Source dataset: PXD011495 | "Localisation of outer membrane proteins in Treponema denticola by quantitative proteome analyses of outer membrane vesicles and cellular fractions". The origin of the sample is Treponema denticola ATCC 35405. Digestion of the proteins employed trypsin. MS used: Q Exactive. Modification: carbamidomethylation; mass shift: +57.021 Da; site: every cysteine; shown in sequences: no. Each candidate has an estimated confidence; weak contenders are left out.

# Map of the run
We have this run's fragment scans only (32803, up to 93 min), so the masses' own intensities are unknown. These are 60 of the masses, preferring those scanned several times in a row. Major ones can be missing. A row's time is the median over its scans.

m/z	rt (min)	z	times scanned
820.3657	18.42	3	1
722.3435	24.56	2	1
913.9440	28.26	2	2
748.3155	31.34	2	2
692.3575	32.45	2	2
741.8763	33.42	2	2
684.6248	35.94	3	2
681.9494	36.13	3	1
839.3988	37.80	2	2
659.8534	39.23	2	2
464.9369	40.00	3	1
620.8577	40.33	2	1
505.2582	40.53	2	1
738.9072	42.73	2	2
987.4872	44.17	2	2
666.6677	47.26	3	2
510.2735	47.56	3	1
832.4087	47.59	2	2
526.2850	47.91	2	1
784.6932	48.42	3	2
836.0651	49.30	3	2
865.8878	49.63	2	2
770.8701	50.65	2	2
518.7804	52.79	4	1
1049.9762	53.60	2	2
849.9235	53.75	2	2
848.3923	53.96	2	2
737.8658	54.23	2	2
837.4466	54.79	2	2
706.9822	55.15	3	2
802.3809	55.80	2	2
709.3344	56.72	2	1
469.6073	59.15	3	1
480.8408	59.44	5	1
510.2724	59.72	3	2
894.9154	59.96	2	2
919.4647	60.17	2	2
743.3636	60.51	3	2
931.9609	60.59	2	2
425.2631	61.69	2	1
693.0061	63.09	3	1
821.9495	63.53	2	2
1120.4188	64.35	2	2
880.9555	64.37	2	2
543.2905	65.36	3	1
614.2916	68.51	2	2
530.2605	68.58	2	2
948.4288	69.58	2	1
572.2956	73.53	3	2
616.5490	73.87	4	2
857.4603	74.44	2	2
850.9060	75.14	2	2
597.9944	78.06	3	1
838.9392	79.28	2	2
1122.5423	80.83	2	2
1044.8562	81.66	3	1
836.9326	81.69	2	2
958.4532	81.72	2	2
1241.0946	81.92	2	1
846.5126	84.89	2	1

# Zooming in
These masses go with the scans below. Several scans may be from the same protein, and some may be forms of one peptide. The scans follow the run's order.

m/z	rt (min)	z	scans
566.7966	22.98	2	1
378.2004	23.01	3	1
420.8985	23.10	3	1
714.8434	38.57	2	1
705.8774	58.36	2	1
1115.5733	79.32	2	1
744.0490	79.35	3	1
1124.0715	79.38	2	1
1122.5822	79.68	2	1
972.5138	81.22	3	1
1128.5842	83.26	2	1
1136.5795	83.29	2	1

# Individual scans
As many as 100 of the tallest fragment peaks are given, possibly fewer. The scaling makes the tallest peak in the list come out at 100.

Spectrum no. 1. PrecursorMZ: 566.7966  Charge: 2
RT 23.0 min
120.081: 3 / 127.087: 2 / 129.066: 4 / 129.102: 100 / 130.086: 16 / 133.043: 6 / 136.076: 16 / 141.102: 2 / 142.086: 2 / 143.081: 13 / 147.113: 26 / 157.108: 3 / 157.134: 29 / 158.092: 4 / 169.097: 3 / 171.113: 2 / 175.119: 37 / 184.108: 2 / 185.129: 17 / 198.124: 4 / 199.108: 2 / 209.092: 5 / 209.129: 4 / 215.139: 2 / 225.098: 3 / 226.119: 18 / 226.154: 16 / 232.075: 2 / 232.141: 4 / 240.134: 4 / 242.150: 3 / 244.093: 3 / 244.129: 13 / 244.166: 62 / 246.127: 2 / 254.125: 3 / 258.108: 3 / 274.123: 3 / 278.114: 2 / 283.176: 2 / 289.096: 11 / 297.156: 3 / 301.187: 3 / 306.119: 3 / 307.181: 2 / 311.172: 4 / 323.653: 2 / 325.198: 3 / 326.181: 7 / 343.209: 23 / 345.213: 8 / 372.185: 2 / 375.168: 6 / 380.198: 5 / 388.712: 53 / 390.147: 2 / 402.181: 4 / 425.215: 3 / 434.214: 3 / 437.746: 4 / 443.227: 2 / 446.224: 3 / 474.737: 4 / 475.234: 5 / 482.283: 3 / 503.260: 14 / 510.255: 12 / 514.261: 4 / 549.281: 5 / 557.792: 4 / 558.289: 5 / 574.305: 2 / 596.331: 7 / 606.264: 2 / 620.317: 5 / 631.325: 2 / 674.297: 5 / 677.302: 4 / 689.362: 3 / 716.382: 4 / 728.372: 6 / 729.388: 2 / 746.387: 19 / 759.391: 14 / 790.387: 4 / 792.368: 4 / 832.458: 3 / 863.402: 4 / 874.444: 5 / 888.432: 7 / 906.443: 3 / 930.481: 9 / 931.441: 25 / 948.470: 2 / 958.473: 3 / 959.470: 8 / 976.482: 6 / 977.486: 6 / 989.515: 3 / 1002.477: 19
Suggested sequence: LAGDYNRPAR
Certainty: near certain
Not ruled out: none close
Ion assignments:
ion	m/z
y1	175.119
y3	343.209
y5 2+	307.181
y6 2+	388.712
y7 2+	446.224
y8	948.470
y8 2+	474.737
y9 2+	510.255
b2	185.129
b3	242.150
b7	790.387
b9	958.473
y1-H2O	157.108
y1-NH3	158.092
y3-H2O	325.198
y3-NH3	326.181
y4-NH3	482.283
y5-NH3	596.331
y6-NH3	759.391
y6-NH3 2+	380.198
y8-NH3	931.441
y9-NH3	1002.477
a2	157.134
a9	930.481
p-H2O 2+	557.792
p-NH3 2+	558.289
internal AGD	244.093
internal YNR	434.214
Imm-Y	136.076

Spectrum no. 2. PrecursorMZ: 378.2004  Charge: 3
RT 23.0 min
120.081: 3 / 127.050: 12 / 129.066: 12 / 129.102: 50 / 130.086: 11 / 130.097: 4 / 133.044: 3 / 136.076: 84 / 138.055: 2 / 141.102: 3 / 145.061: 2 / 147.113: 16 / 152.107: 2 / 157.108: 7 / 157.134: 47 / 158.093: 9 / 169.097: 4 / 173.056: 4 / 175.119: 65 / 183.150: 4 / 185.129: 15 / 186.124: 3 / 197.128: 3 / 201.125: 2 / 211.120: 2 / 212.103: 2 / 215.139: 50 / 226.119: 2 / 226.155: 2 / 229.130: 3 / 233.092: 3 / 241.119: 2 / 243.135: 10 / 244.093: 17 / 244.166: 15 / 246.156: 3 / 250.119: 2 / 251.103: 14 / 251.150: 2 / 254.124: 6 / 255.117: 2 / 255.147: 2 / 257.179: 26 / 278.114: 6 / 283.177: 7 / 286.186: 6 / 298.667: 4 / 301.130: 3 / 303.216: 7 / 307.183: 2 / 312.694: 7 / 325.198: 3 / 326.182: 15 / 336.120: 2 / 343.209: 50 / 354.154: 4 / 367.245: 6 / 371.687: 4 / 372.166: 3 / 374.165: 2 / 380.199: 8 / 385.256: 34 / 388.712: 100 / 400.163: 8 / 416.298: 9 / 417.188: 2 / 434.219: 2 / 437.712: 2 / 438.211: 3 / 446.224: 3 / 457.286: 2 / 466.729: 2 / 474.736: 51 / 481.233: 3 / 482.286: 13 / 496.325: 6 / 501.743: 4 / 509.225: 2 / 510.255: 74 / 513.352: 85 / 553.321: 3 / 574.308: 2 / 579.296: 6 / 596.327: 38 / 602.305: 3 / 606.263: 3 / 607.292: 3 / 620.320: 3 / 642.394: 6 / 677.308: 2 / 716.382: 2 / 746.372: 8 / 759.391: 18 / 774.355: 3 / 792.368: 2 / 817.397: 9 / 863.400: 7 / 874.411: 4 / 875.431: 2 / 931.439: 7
The same neutral mass as scan 1, at another charge and at about the same time. The peaks in common include that scan's b2, y1, y3, y5 2+, y6 2+, y7 2+, y8 2+ and y9 2+.
Suggested sequence: LAGDYNRPAR
Certainty: near certain
Not ruled out: none close
Ion assignments:
ion	m/z
y1	175.119
y2	246.156
y3	343.209
y5 2+	307.183
y6 2+	388.712
y7 2+	446.224
y8 2+	474.736
y9 2+	510.255
b2	185.129
y1-H2O	157.108
y1-NH3	158.093
y2-NH3	229.130
y3-H2O	325.198
y3-NH3	326.182
y4-NH3	482.286
y5-NH3	596.327
y5-NH3 2+	298.667
y6-NH3	759.391
y6-NH3 2+	380.199
y7-NH3	874.411
y7-NH3 2+	437.712
y8-NH3	931.439
y9-NH3 2+	501.743
a2	157.134
internal AG	129.066
internal PA-CO	141.102
internal GD-CO	145.061
internal PA	169.097
internal GD	173.056
internal AGD	244.093
internal YN-CO	250.119
internal YN	278.114
internal GDY	336.120
Imm-Y	136.076

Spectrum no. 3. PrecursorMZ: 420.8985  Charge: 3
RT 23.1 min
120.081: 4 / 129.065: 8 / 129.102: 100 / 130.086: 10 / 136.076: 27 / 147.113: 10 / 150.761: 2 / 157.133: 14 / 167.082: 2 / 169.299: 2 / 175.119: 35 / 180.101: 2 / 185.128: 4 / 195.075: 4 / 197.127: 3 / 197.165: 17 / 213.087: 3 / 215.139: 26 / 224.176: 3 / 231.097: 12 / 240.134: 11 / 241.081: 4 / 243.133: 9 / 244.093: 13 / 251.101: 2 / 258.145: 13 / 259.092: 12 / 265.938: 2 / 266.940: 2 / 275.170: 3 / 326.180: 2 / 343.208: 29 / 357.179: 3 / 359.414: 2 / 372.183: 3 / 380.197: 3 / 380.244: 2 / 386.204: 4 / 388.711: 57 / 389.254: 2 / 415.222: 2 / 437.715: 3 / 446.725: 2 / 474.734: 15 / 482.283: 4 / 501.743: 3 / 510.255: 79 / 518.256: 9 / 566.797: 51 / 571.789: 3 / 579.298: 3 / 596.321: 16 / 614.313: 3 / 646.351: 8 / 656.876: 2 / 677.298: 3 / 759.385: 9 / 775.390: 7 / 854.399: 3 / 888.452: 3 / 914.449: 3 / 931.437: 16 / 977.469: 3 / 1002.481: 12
Against scan 2, this peptide measures about 128.09 Da heavier. Shared peaks include that scan's y1, y3, y6 2+, y8 2+ and y9 2+.
Suggested sequence: KLAGDYNRPAR
Certainty: near certain
Not ruled out: none close
Ion assignments:
ion	m/z
y1	175.119
y3	343.208
y6 2+	388.711
y8 2+	474.734
y9 2+	510.255
y10 2+	566.797
y3-NH3	326.180
y4-NH3	482.283
y5-NH3	596.321
y6-NH3	759.385
y6-NH3 2+	380.197
y7-NH3 2+	437.715
y8-NH3	931.437
y9-NH3	1002.481
y9-NH3 2+	501.743
b2-H2O	224.176
p-NH3 3+	415.222
internal AG	129.065
internal LA-CO	157.133
internal LA	185.128
internal AGD	244.093
internal LAGD	357.179
Imm-Y	136.076

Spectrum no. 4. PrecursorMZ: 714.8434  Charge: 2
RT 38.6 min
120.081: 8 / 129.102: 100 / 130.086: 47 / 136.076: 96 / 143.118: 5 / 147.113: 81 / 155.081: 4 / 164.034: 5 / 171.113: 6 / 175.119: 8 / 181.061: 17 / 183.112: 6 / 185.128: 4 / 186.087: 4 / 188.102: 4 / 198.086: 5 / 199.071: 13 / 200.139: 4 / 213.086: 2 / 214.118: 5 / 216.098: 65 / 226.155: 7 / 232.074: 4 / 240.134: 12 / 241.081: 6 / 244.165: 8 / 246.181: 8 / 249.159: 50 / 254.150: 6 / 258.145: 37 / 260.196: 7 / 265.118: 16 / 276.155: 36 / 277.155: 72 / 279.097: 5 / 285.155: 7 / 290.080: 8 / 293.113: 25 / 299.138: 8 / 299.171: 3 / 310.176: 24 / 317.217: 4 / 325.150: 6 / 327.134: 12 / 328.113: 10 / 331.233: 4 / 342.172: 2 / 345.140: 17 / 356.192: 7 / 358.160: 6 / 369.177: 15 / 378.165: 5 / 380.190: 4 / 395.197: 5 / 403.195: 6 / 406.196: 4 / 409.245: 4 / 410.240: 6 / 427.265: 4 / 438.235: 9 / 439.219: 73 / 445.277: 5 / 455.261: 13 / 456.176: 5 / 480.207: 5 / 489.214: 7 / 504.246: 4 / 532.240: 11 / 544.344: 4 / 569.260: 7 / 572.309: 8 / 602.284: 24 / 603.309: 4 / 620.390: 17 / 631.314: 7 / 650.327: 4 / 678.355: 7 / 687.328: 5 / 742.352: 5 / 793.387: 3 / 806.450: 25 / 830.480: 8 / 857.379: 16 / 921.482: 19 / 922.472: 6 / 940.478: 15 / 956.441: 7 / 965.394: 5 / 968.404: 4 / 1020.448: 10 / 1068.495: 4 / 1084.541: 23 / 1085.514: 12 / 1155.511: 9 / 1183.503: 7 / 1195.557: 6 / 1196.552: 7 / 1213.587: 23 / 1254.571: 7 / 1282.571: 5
Suggested sequence: SQEYDADRFAVK
Certainty: near certain
Not ruled out: none close
Ion assignments:
ion	m/z
y1	147.113
y2	246.181
y3	317.217
y5	620.390
y7	806.450
y8	921.482
y9	1084.541
y10	1213.587
b2	216.098
b3	345.140
b8	965.394
b10	1183.503
b11	1282.571
y1-H2O	129.102
y1-NH3	130.086
y10-NH3	1196.552
b2-H2O	198.086
b2-NH3	199.071
b3-H2O	327.134
b3-NH3	328.113
a2	188.102
a10	1155.511
a11	1254.571
Imm-F	120.081
Imm-Y	136.076

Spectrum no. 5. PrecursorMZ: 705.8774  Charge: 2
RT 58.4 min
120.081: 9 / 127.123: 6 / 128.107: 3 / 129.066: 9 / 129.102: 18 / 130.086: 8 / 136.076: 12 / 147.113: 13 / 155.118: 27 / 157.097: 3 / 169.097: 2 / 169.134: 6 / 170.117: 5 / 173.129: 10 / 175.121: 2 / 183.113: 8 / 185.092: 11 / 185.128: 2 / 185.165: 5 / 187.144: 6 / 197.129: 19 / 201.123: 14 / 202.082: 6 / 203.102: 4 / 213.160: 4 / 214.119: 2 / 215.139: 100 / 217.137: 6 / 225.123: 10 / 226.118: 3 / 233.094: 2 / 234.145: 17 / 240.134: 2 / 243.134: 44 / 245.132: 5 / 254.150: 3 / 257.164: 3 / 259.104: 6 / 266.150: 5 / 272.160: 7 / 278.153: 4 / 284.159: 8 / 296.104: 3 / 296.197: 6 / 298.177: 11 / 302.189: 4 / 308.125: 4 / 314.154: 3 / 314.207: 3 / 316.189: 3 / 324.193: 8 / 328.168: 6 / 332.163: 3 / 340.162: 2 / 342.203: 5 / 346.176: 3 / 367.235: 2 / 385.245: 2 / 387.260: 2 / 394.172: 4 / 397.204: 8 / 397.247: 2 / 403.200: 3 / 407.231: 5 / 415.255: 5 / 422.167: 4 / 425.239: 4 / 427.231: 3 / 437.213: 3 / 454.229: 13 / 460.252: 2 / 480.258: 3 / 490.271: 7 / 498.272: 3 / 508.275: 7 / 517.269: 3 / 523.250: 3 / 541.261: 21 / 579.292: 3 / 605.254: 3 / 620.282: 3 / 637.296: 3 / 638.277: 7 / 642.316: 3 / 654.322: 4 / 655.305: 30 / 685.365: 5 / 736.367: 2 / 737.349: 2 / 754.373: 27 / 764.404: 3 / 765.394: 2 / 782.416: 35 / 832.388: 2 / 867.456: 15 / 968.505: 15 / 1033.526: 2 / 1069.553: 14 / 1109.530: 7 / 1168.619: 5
Suggested sequence: EIVTTLVNSGYSK
Certainty: near certain
Not ruled out: none close
Ion assignments:
ion	m/z
y1	147.113
y2	234.145
y3	397.204
y4	454.229
y5	541.261
y6	655.305
y7	754.373
y8	867.456
y9	968.505
y10	1069.553
y11	1168.619
b2	243.134
b3	342.203
y1-H2O	129.102
y1-NH3	130.086
y5-H2O	523.250
y6-H2O	637.296
y6-NH3	638.277
y7-H2O	736.367
y7-NH3	737.349
b2-H2O	225.123
b3-H2O	324.193
b4-H2O	425.239
a2	215.139
a3	314.207
internal VT-CO	173.129
internal VT-H2O	183.113
internal TT-H2O	185.092
internal IV-CO	185.165
internal VT	201.123
internal NS	202.082
internal TT	203.102
internal IV	213.160
internal VN	214.119
internal NSG	259.104
internal TTL-H2O	298.177
internal SGY	308.125
internal TTL	316.189
internal IVTT	415.255
internal NSGY	422.167
Imm-Y	136.076

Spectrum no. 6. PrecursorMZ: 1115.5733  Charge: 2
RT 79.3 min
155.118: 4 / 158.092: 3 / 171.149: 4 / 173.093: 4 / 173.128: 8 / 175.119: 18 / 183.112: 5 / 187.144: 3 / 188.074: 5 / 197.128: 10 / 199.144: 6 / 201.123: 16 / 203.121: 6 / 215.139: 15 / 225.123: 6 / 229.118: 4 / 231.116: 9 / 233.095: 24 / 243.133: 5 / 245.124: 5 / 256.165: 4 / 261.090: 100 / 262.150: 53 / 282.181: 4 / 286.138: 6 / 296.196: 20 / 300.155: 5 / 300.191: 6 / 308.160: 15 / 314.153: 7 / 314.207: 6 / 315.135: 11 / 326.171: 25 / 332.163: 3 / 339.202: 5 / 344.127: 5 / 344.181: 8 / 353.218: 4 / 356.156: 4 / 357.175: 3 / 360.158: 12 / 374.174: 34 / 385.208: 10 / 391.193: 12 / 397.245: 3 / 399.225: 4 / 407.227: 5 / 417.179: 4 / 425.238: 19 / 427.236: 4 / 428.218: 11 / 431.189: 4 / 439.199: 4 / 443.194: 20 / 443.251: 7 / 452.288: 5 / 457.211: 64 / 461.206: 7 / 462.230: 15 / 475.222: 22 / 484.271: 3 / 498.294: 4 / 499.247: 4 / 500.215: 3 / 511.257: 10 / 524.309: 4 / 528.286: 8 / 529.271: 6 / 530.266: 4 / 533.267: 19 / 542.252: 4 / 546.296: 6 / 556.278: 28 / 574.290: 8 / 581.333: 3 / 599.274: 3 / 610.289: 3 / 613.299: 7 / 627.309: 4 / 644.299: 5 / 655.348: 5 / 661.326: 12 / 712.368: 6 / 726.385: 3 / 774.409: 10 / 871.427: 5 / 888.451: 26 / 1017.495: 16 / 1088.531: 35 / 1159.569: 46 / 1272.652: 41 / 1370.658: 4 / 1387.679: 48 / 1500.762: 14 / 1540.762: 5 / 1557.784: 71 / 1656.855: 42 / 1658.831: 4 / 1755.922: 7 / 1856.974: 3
Suggested sequence: MELTVVGIDIAAENLQAAESR
Certainty: near certain
Not ruled out: none close
Ion assignments:
ion	m/z
y1	175.119
y2	262.150
y3	391.193
y4	462.230
y5	533.267
y6	661.326
y7	774.409
y8	888.451
y9	1017.495
y10	1088.531
y11	1159.569
y12	1272.652
y13	1387.679
y14	1500.762
y15	1557.784
y16	1656.855
y17	1755.922
y18	1856.974
b2	261.090
b3	374.174
b4	475.222
b5	574.290
y1-NH3	158.092
y2-NH3	245.124
y6-NH3	644.299
y8-NH3	871.427
y13-NH3	1370.658
y15-NH3	1540.762
b4-H2O	457.211
b5-H2O	556.278
b6-H2O	655.348
b7-H2O	712.368
a2	233.095
a5	546.296
internal VV-CO	171.149
internal TV-CO	173.128
internal TV-H2O	183.112
internal LT-CO	187.144
internal LT-H2O	197.128
internal VV	199.144
internal TV	201.123
internal LT	215.139
internal EL-H2O	225.123
internal ID	229.118
internal EL	243.133
internal VVG	256.165
internal TVV-H2O	282.181
internal GID	286.138
internal LTV-H2O	296.196
internal DIA	300.155
internal TVV	300.191
internal LTV	314.207
internal ELT-H2O	326.171
internal ELT	344.181
internal ENL	357.175
internal VGID	385.208
internal GIDI	399.225
internal ELTV	443.251

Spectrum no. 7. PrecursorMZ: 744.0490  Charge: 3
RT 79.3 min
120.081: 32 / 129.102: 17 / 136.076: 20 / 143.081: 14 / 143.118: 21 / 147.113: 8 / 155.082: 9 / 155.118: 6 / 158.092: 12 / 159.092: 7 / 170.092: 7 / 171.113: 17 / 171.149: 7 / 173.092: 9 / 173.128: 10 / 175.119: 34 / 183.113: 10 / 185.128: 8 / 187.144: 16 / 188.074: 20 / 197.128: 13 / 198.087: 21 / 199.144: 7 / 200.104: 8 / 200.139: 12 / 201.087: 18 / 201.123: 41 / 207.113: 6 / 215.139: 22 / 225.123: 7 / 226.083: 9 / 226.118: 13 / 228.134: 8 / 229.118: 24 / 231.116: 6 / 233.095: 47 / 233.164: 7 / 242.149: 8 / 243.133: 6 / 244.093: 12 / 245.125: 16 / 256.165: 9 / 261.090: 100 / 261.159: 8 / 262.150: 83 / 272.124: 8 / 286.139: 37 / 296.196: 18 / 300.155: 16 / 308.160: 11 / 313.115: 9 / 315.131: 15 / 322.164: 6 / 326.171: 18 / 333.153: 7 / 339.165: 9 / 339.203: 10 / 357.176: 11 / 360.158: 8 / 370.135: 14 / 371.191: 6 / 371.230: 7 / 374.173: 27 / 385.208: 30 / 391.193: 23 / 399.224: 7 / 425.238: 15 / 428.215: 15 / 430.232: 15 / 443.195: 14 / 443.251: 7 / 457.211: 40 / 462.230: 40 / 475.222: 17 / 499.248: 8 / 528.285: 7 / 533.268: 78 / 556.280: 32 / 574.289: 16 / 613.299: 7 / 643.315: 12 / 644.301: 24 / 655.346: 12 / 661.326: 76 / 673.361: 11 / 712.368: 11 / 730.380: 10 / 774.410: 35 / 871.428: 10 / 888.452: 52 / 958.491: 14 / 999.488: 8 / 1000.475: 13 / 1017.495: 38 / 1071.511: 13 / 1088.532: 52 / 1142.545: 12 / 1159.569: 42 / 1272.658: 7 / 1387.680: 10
Same neutral mass as scan 6, at another charge and at about the same time. Recurring here: scan 6's y6, y7, y8, y9, y10, y11, y12 and y13.
Suggested sequence: MELTVVGIDIAAENLQAAESR
Certainty: near certain
Not ruled out: none close
Ion assignments:
ion	m/z
y1	175.119
y2	262.150
y3	391.193
y4	462.230
y5	533.268
y6	661.326
y7	774.410
y8	888.452
y9	1017.495
y10	1088.532
y11	1159.569
y12	1272.658
y13	1387.680
b2	261.090
b3	374.173
b4	475.222
b5	574.289
b6	673.361
b7	730.380
b9	958.491
y1-NH3	158.092
y2-NH3	245.125
y6-H2O	643.315
y6-NH3	644.301
y6-H2O 2+	322.164
y8-NH3	871.428
y9-H2O	999.488
y9-NH3	1000.475
y10-NH3	1071.511
y11-NH3	1142.545
b4-H2O	457.211
b5-H2O	556.280
b6-H2O	655.346
b7-H2O	712.368
a2	233.095
internal AA	143.081
internal GI-CO	143.118
internal GI	171.113
internal VV-CO	171.149
internal AE-CO	173.092
internal TV-CO	173.128
internal TV-H2O	183.113
internal IA	185.128
internal LT-CO	187.144
internal LT-H2O	197.128
internal VV	199.144
internal QA	200.104
internal NL-CO	200.139
internal AE	201.087
internal TV	201.123
internal LT	215.139
internal EL-H2O	225.123
internal EN-H2O	226.083
internal NL	228.134
internal ID	229.118
internal LQ	242.149
internal EL	243.133
internal EN	244.093
internal VVG	256.165
internal AAE	272.124
internal GID	286.139
internal DIA	300.155
internal AEN	315.131
internal ENL-H2O	339.165
internal ENL	357.176
internal DIAA	371.191
internal VGID	385.208
internal GIDI	399.224
internal AENL	428.215
internal ELTV	443.251

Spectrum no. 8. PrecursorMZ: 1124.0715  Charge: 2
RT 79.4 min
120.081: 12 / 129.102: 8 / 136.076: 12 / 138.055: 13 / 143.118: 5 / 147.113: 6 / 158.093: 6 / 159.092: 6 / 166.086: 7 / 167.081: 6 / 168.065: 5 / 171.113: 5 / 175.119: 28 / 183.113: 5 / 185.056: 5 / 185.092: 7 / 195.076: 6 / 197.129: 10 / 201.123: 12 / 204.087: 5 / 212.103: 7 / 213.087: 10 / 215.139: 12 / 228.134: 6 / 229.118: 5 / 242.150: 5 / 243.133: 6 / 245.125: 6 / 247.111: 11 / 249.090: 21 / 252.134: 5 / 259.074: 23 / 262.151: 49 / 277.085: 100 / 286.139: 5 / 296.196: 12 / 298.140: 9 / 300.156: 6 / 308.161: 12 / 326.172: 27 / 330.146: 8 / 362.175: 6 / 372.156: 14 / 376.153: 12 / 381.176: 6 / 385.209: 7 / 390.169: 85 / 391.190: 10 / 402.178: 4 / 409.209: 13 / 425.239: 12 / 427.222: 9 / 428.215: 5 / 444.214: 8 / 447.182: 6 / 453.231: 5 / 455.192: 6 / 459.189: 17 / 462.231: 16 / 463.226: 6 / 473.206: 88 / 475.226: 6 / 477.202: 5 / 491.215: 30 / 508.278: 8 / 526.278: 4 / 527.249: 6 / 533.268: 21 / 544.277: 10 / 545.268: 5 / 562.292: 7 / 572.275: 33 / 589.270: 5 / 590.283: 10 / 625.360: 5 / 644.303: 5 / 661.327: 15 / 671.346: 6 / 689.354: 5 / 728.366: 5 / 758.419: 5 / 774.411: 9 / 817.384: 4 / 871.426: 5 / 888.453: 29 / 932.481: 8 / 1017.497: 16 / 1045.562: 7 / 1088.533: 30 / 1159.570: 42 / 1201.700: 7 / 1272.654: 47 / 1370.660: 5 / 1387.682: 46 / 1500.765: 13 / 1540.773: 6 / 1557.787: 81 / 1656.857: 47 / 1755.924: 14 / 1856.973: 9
Suggested sequence: M[+15.9949]ELTVVGIDIAAENLQAAESR via the M+1 peak
Certainty: near certain
Not ruled out: none close
Ion assignments:
ion	m/z
y1	175.119
y2	262.151
y3	391.190
y4	462.231
y5	533.268
y6	661.327
y7	774.411
y8	888.453
y9	1017.497
y10	1088.533
y11	1159.570
y12	1272.654
y13	1387.682
y14	1500.765
y15	1557.787
y16	1656.857
y17	1755.924
y18	1856.973
b2	277.085
b3	390.169
b4	491.215
b5	590.283
b6	689.354
y1-NH3	158.093
y2-NH3	245.125
y6-NH3	644.303
y8-NH3	871.426
y13-NH3	1370.660
y15-NH3	1540.773
b2-CH4SO	213.087
b2-H2O	259.074
b3-CH4SO	326.172
b3-H2O	372.156
b4-CH4SO	427.222
b4-H2O	473.206
b5-H2O	572.275
b6-CH4SO	625.360
b6-H2O	671.346
b7-H2O	728.366
a2	249.090
a3	362.175
a4	463.226
a5	562.292
internal GI-CO	143.118
internal GI	171.113
internal TV-H2O	183.113
internal LT-H2O	197.129
internal TV	201.123
internal LT	215.139
internal NL	228.134
internal ID	229.118
internal LQ	242.150
internal EL	243.133
internal GID	286.139
internal DIA	300.156
internal VGID	385.209
internal AENL	428.215

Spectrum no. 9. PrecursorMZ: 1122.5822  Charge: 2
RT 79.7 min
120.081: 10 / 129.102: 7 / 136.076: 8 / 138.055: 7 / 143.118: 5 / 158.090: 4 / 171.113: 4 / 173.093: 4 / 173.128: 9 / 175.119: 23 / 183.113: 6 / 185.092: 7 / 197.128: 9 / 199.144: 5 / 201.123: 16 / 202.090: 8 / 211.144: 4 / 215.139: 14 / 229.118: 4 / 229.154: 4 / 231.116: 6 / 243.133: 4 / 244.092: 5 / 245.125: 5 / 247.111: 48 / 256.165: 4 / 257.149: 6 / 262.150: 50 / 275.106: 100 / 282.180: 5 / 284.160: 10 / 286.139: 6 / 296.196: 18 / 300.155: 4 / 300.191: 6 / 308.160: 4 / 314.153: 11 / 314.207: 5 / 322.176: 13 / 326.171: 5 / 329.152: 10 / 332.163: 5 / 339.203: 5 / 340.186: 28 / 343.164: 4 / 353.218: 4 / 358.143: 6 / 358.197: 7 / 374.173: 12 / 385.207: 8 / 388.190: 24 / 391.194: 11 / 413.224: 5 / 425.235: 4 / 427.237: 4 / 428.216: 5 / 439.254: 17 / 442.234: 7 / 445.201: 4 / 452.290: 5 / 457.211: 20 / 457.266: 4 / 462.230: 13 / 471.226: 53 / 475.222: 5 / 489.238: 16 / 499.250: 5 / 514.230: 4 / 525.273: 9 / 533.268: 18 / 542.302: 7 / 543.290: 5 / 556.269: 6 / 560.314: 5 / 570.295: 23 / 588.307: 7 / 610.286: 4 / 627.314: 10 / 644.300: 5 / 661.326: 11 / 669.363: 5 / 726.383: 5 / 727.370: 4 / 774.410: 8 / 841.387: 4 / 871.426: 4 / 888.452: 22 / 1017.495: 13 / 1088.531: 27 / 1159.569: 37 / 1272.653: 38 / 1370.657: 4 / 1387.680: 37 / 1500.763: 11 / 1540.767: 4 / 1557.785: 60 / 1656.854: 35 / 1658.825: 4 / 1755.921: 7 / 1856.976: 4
Against scan 6, this peptide measures about 14.02 Da heavier. The peaks in common include scan 6's y11, y12, y13, y14, y15, y16, y17 and y18. Shifted by that mass: scan 6's b2 to 275.106, b3 to 388.190, b4 to 489.238, b5 to 588.307.
Suggested sequence: ME[+14.0157]LTVVGIDIAAENLQAAESR
Certainty: very likely
Not ruled out: none close
Ion assignments:
ion	m/z
y1	175.119
y2	262.150
y3	391.194
y4	462.230
y5	533.268
y6	661.326
y7	774.410
y8	888.452
y9	1017.495
y10	1088.531
y11	1159.569
y12	1272.653
y13	1387.680
y14	1500.763
y15	1557.785
y16	1656.854
y17	1755.921
y18	1856.976
b2	275.106
b3	388.190
b4	489.238
b5	588.307
y1-NH3	158.090
y2-NH3	245.125
y4-NH3	445.201
y6-NH3	644.300
y8-NH3	871.426
y13-NH3	1370.657
y15-NH3	1540.767
b4-H2O	471.226
b5-H2O	570.295
b6-H2O	669.363
b7-H2O	726.383
a2	247.111
a5	560.314
internal GI-CO	143.118
internal GI	171.113
internal TV-CO	173.128
internal TV-H2O	183.113
internal LT-H2O	197.128
internal VV	199.144
internal TV	201.123
internal LT	215.139
internal ID	229.118
internal E[+14.0157]L-CO	229.154
internal EN	244.092
internal VVG	256.165
internal E[+14.0157]L	257.149
internal TVV-H2O	282.180
internal GID	286.139
internal LTV-H2O	296.196
internal DIA	300.155
internal TVV	300.191
internal LTV	314.207
internal E[+14.0157]LT-H2O	340.186
internal E[+14.0157]LT	358.197
internal VGID	385.207
internal AENL	428.216
internal E[+14.0157]LTV	457.266

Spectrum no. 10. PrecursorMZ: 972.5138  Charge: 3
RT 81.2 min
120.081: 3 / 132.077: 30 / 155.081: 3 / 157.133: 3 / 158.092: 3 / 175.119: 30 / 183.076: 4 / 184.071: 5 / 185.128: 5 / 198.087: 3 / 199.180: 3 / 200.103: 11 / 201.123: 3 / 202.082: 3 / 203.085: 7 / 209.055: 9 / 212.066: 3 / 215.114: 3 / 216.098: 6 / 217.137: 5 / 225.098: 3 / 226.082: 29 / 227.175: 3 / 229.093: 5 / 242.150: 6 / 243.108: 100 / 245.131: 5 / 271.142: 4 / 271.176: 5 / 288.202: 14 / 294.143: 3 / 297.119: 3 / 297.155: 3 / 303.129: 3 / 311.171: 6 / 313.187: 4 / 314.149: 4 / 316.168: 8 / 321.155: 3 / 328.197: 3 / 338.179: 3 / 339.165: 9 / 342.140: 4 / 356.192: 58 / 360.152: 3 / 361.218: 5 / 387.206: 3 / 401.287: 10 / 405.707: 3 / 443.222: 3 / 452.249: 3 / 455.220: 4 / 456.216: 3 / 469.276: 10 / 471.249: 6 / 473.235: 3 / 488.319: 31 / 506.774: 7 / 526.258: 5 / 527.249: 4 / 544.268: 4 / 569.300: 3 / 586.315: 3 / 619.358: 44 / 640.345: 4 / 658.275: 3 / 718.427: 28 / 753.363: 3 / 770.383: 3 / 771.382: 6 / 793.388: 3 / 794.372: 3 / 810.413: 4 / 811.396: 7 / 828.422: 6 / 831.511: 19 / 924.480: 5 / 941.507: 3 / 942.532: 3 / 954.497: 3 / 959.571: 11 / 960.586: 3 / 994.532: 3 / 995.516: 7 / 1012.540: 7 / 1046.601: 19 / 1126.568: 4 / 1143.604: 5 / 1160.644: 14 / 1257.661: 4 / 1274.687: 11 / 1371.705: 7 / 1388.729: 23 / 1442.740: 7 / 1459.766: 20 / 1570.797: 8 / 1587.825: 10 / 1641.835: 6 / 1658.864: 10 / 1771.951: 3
Suggested sequence: NQILSNTGIAMLAQANNNSQLVMSLLR via the M+1 peak
Certainty: near certain
Not ruled out: none close
Ion assignments:
ion	m/z
y1	175.119
y2	288.202
y3	401.287
y4	488.319
y5	619.358
y6	718.427
y7	831.511
y8	959.571
y9	1046.601
y10	1160.644
y11	1274.687
y12	1388.729
y13	1459.766
y14	1587.825
y15	1658.864
y16	1771.951
b2	243.108
b3	356.192
b4	469.276
b8	828.422
b9	941.507
b10	1012.540
y1-NH3	158.092
y2-NH3	271.176
y11-NH3	1257.661
y12-NH3	1371.705
y13-NH3	1442.740
y14-NH3	1570.797
y15-NH3	1641.835
b2-H2O	225.098
b2-NH3	226.082
b3-H2O	338.179
b3-NH3	339.165
b4-NH3	452.249
b8-H2O	810.413
b8-NH3	811.396
b9-NH3	924.480
b10-H2O	994.532
b10-NH3	995.516
a2	215.114
a3	328.197
internal IA-CO	157.133
internal SN-H2O	184.071
internal IA	185.128
internal NT-H2O	198.087
internal IL-CO	199.180
internal AQ	200.103
internal LS	201.123
internal SN	202.082
internal AM	203.085
internal NT	216.098
internal ML-CO	217.137
internal IL	227.175
internal NN	229.093
internal QI	242.150
internal ML	245.131
internal AQA	271.142
internal SNT	303.129
internal LAQ	313.187
internal IAM	316.168
internal SNTG	360.152
internal AMLA	387.206
internal NSQL	443.222

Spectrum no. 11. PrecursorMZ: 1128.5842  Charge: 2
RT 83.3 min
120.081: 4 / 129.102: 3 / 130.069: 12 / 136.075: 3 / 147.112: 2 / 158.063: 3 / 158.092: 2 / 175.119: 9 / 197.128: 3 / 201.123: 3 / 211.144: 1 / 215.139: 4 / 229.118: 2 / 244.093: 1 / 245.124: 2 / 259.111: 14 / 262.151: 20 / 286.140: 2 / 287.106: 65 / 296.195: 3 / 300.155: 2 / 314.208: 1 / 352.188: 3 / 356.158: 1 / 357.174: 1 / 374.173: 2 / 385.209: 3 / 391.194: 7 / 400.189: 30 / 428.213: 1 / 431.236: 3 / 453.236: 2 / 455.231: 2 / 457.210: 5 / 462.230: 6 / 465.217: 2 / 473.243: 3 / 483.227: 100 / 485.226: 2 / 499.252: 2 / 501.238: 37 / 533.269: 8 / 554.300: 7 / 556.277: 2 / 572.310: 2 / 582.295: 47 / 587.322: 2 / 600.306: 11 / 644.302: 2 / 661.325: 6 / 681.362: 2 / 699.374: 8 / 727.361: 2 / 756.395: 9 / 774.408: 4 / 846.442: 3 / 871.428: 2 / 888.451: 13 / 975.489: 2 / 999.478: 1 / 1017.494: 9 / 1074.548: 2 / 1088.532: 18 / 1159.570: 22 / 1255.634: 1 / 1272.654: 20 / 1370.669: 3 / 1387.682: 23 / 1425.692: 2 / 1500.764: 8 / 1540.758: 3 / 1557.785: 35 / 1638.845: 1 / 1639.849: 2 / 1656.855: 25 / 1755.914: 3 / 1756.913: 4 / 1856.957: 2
Against scan 6, this peptide measures about 26.02 Da heavier. The peaks in common include scan 6's y11, y12, y13, y14, y15, y16, y17 and y18. Moved by the same mass: that scan's b2 to 287.106, b3 to 400.189, b4 to 501.238, b5 to 600.306.
Suggested sequence: [+26.0157]-MELTVVGIDIAAENLQAAESR
Certainty: very likely
Not ruled out: none close
Ion assignments:
ion	m/z
y1	175.119
y2	262.151
y3	391.194
y4	462.230
y5	533.269
y6	661.325
y7	774.408
y8	888.451
y9	1017.494
y10	1088.532
y11	1159.570
y12	1272.654
y13	1387.682
y14	1500.764
y15	1557.785
y16	1656.855
y17	1755.914
y18	1856.957
b1	158.063
b2	287.106
b3	400.189
b4	501.238
b5	600.306
b6	699.374
b7	756.395
y1-NH3	158.092
y2-NH3	245.124
y6-NH3	644.302
y8-NH3	871.428
y9-H2O	999.478
y12-NH3	1255.634
y15-NH3	1540.758
y16-H2O	1638.845
b4-H2O	483.227
b5-H2O	582.295
b6-H2O	681.362
a1	130.069
a2	259.111
a4	473.243
a5	572.310
internal LT-H2O	197.128
internal TV	201.123
internal LT	215.139
internal ID	229.118
internal EN	244.093
internal GID	286.140
internal LTV-H2O	296.195
internal DIA	300.155
internal LTV	314.208
internal ENL	357.174
internal VGID	385.209
internal AENL	428.213
y16-H2O iso1	1639.849
y17 iso1	1756.913

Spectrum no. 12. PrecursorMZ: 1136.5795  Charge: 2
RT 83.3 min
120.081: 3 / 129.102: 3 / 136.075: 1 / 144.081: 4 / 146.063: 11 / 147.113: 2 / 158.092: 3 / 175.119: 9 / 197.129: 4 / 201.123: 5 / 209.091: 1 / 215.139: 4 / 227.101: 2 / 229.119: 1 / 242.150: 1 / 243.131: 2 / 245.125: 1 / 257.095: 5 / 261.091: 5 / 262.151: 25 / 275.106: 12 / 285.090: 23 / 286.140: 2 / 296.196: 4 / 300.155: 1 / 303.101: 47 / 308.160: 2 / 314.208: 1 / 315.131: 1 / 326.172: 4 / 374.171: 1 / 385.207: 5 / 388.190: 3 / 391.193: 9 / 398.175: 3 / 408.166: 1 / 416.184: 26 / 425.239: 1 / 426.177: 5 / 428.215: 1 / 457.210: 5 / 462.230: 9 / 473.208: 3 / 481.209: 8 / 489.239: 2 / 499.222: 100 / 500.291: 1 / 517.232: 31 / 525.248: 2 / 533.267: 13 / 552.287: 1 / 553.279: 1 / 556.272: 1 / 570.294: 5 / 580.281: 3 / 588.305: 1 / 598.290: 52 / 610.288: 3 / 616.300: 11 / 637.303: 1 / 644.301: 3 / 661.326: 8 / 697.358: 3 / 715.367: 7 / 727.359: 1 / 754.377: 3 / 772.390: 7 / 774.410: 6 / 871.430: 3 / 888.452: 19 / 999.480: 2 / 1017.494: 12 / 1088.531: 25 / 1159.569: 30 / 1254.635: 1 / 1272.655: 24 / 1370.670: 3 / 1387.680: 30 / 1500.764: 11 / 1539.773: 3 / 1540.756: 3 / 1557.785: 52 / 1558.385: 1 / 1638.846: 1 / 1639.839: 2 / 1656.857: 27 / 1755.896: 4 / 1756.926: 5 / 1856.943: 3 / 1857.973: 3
Compared with scan 11, this peptide measures about 15.99 Da heavier. Shared peaks include scan 11's y9, y10, y11, y12, y13, y14, y15 and y16. Shifted by that mass: scan 11's b2 to 303.101, b3 to 416.184, b4 to 517.232, b5 to 616.300, b6 to 715.367.
Suggested sequence: [+26.0157]-M[+15.9949]ELTVVGIDIAAENLQAAESR
Certainty: very likely
Not ruled out: none close
Ion assignments:
ion	m/z
y1	175.119
y2	262.151
y3	391.193
y4	462.230
y5	533.267
y6	661.326
y7	774.410
y8	888.452
y9	1017.494
y10	1088.531
y11	1159.569
y12	1272.655
y13	1387.680
y14	1500.764
y15	1557.785
y16	1656.857
b2	303.101
b3	416.184
b4	517.232
b5	616.300
b6	715.367
b7	772.390
y1-NH3	158.092
y2-NH3	245.125
y6-NH3	644.301
y8-NH3	871.430
y9-H2O	999.480
y12-H2O	1254.635
y15-H2O	1539.773
y15-NH3	1540.756
y16-H2O	1638.846
y16-NH3	1639.839
b2-H2O	285.090
b3-H2O	398.175
b4-H2O	499.222
b5-H2O	598.290
b6-H2O	697.358
b7-H2O	754.377
a1	146.063
a2	275.106
a3	388.190
a4	489.239
a5	588.305
internal LT-H2O	197.129
internal TV	201.123
internal LT	215.139
internal ID	229.119
internal LQ	242.150
internal EL	243.131
internal GID	286.140
internal LTV-H2O	296.196
internal DIA	300.155
internal LTV	314.208
internal AEN	315.131
internal VGID	385.207
internal AENL	428.215

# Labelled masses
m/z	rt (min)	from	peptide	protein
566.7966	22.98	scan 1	LAGDYNRPAR	Peptidase, M48 family (Q73QN3)
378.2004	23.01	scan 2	LAGDYNRPAR	Peptidase, M48 family (Q73QN3)
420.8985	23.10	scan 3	KLAGDYNRPAR	Peptidase, M48 family (Q73QN3)
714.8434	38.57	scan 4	SQEYDADRFAVK	Peptidase, M48 family (Q73QN3)
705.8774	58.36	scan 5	EIVTTLVNSGYSK	Peptidase, M48 family (Q73QN3)
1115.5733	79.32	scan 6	MELTVVGIDIAAENLQAAESR	Flagellin (Q73MN1)
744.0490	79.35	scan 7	MELTVVGIDIAAENLQAAESR	Flagellin (Q73MN1)
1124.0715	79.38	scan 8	M[+15.9949]ELTVVGIDIAAENLQAAESR via the M+1 peak	Flagellin (Q73MN1)
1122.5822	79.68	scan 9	ME[+14.0157]LTVVGIDIAAENLQAAESR	Flagellin (Q73MN1)
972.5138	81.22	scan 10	NQILSNTGIAMLAQANNNSQLVMSLLR via the M+1 peak	Flagellin (Q73MN1)
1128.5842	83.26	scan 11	[+26.0157]-MELTVVGIDIAAENLQAAESR	Flagellin (Q73MN1)
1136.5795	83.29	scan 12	[+26.0157]-M[+15.9949]ELTVVGIDIAAENLQAAESR	Flagellin (Q73MN1)

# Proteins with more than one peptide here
- Scans 1, 2, 3, 4 and 5: 4 peptides of Peptidase, M48 family (TDE_0410, Q73QN3). These scans cover residues 194-218 and 268-278 of its 288 residues.
- Scans 6, 7, 8, 9, 10, 11 and 12: 2 peptides of Flagellin (TDE_1477, Q73MN1). These scans cover residues 224-244 and 260-286 of its 286 residues.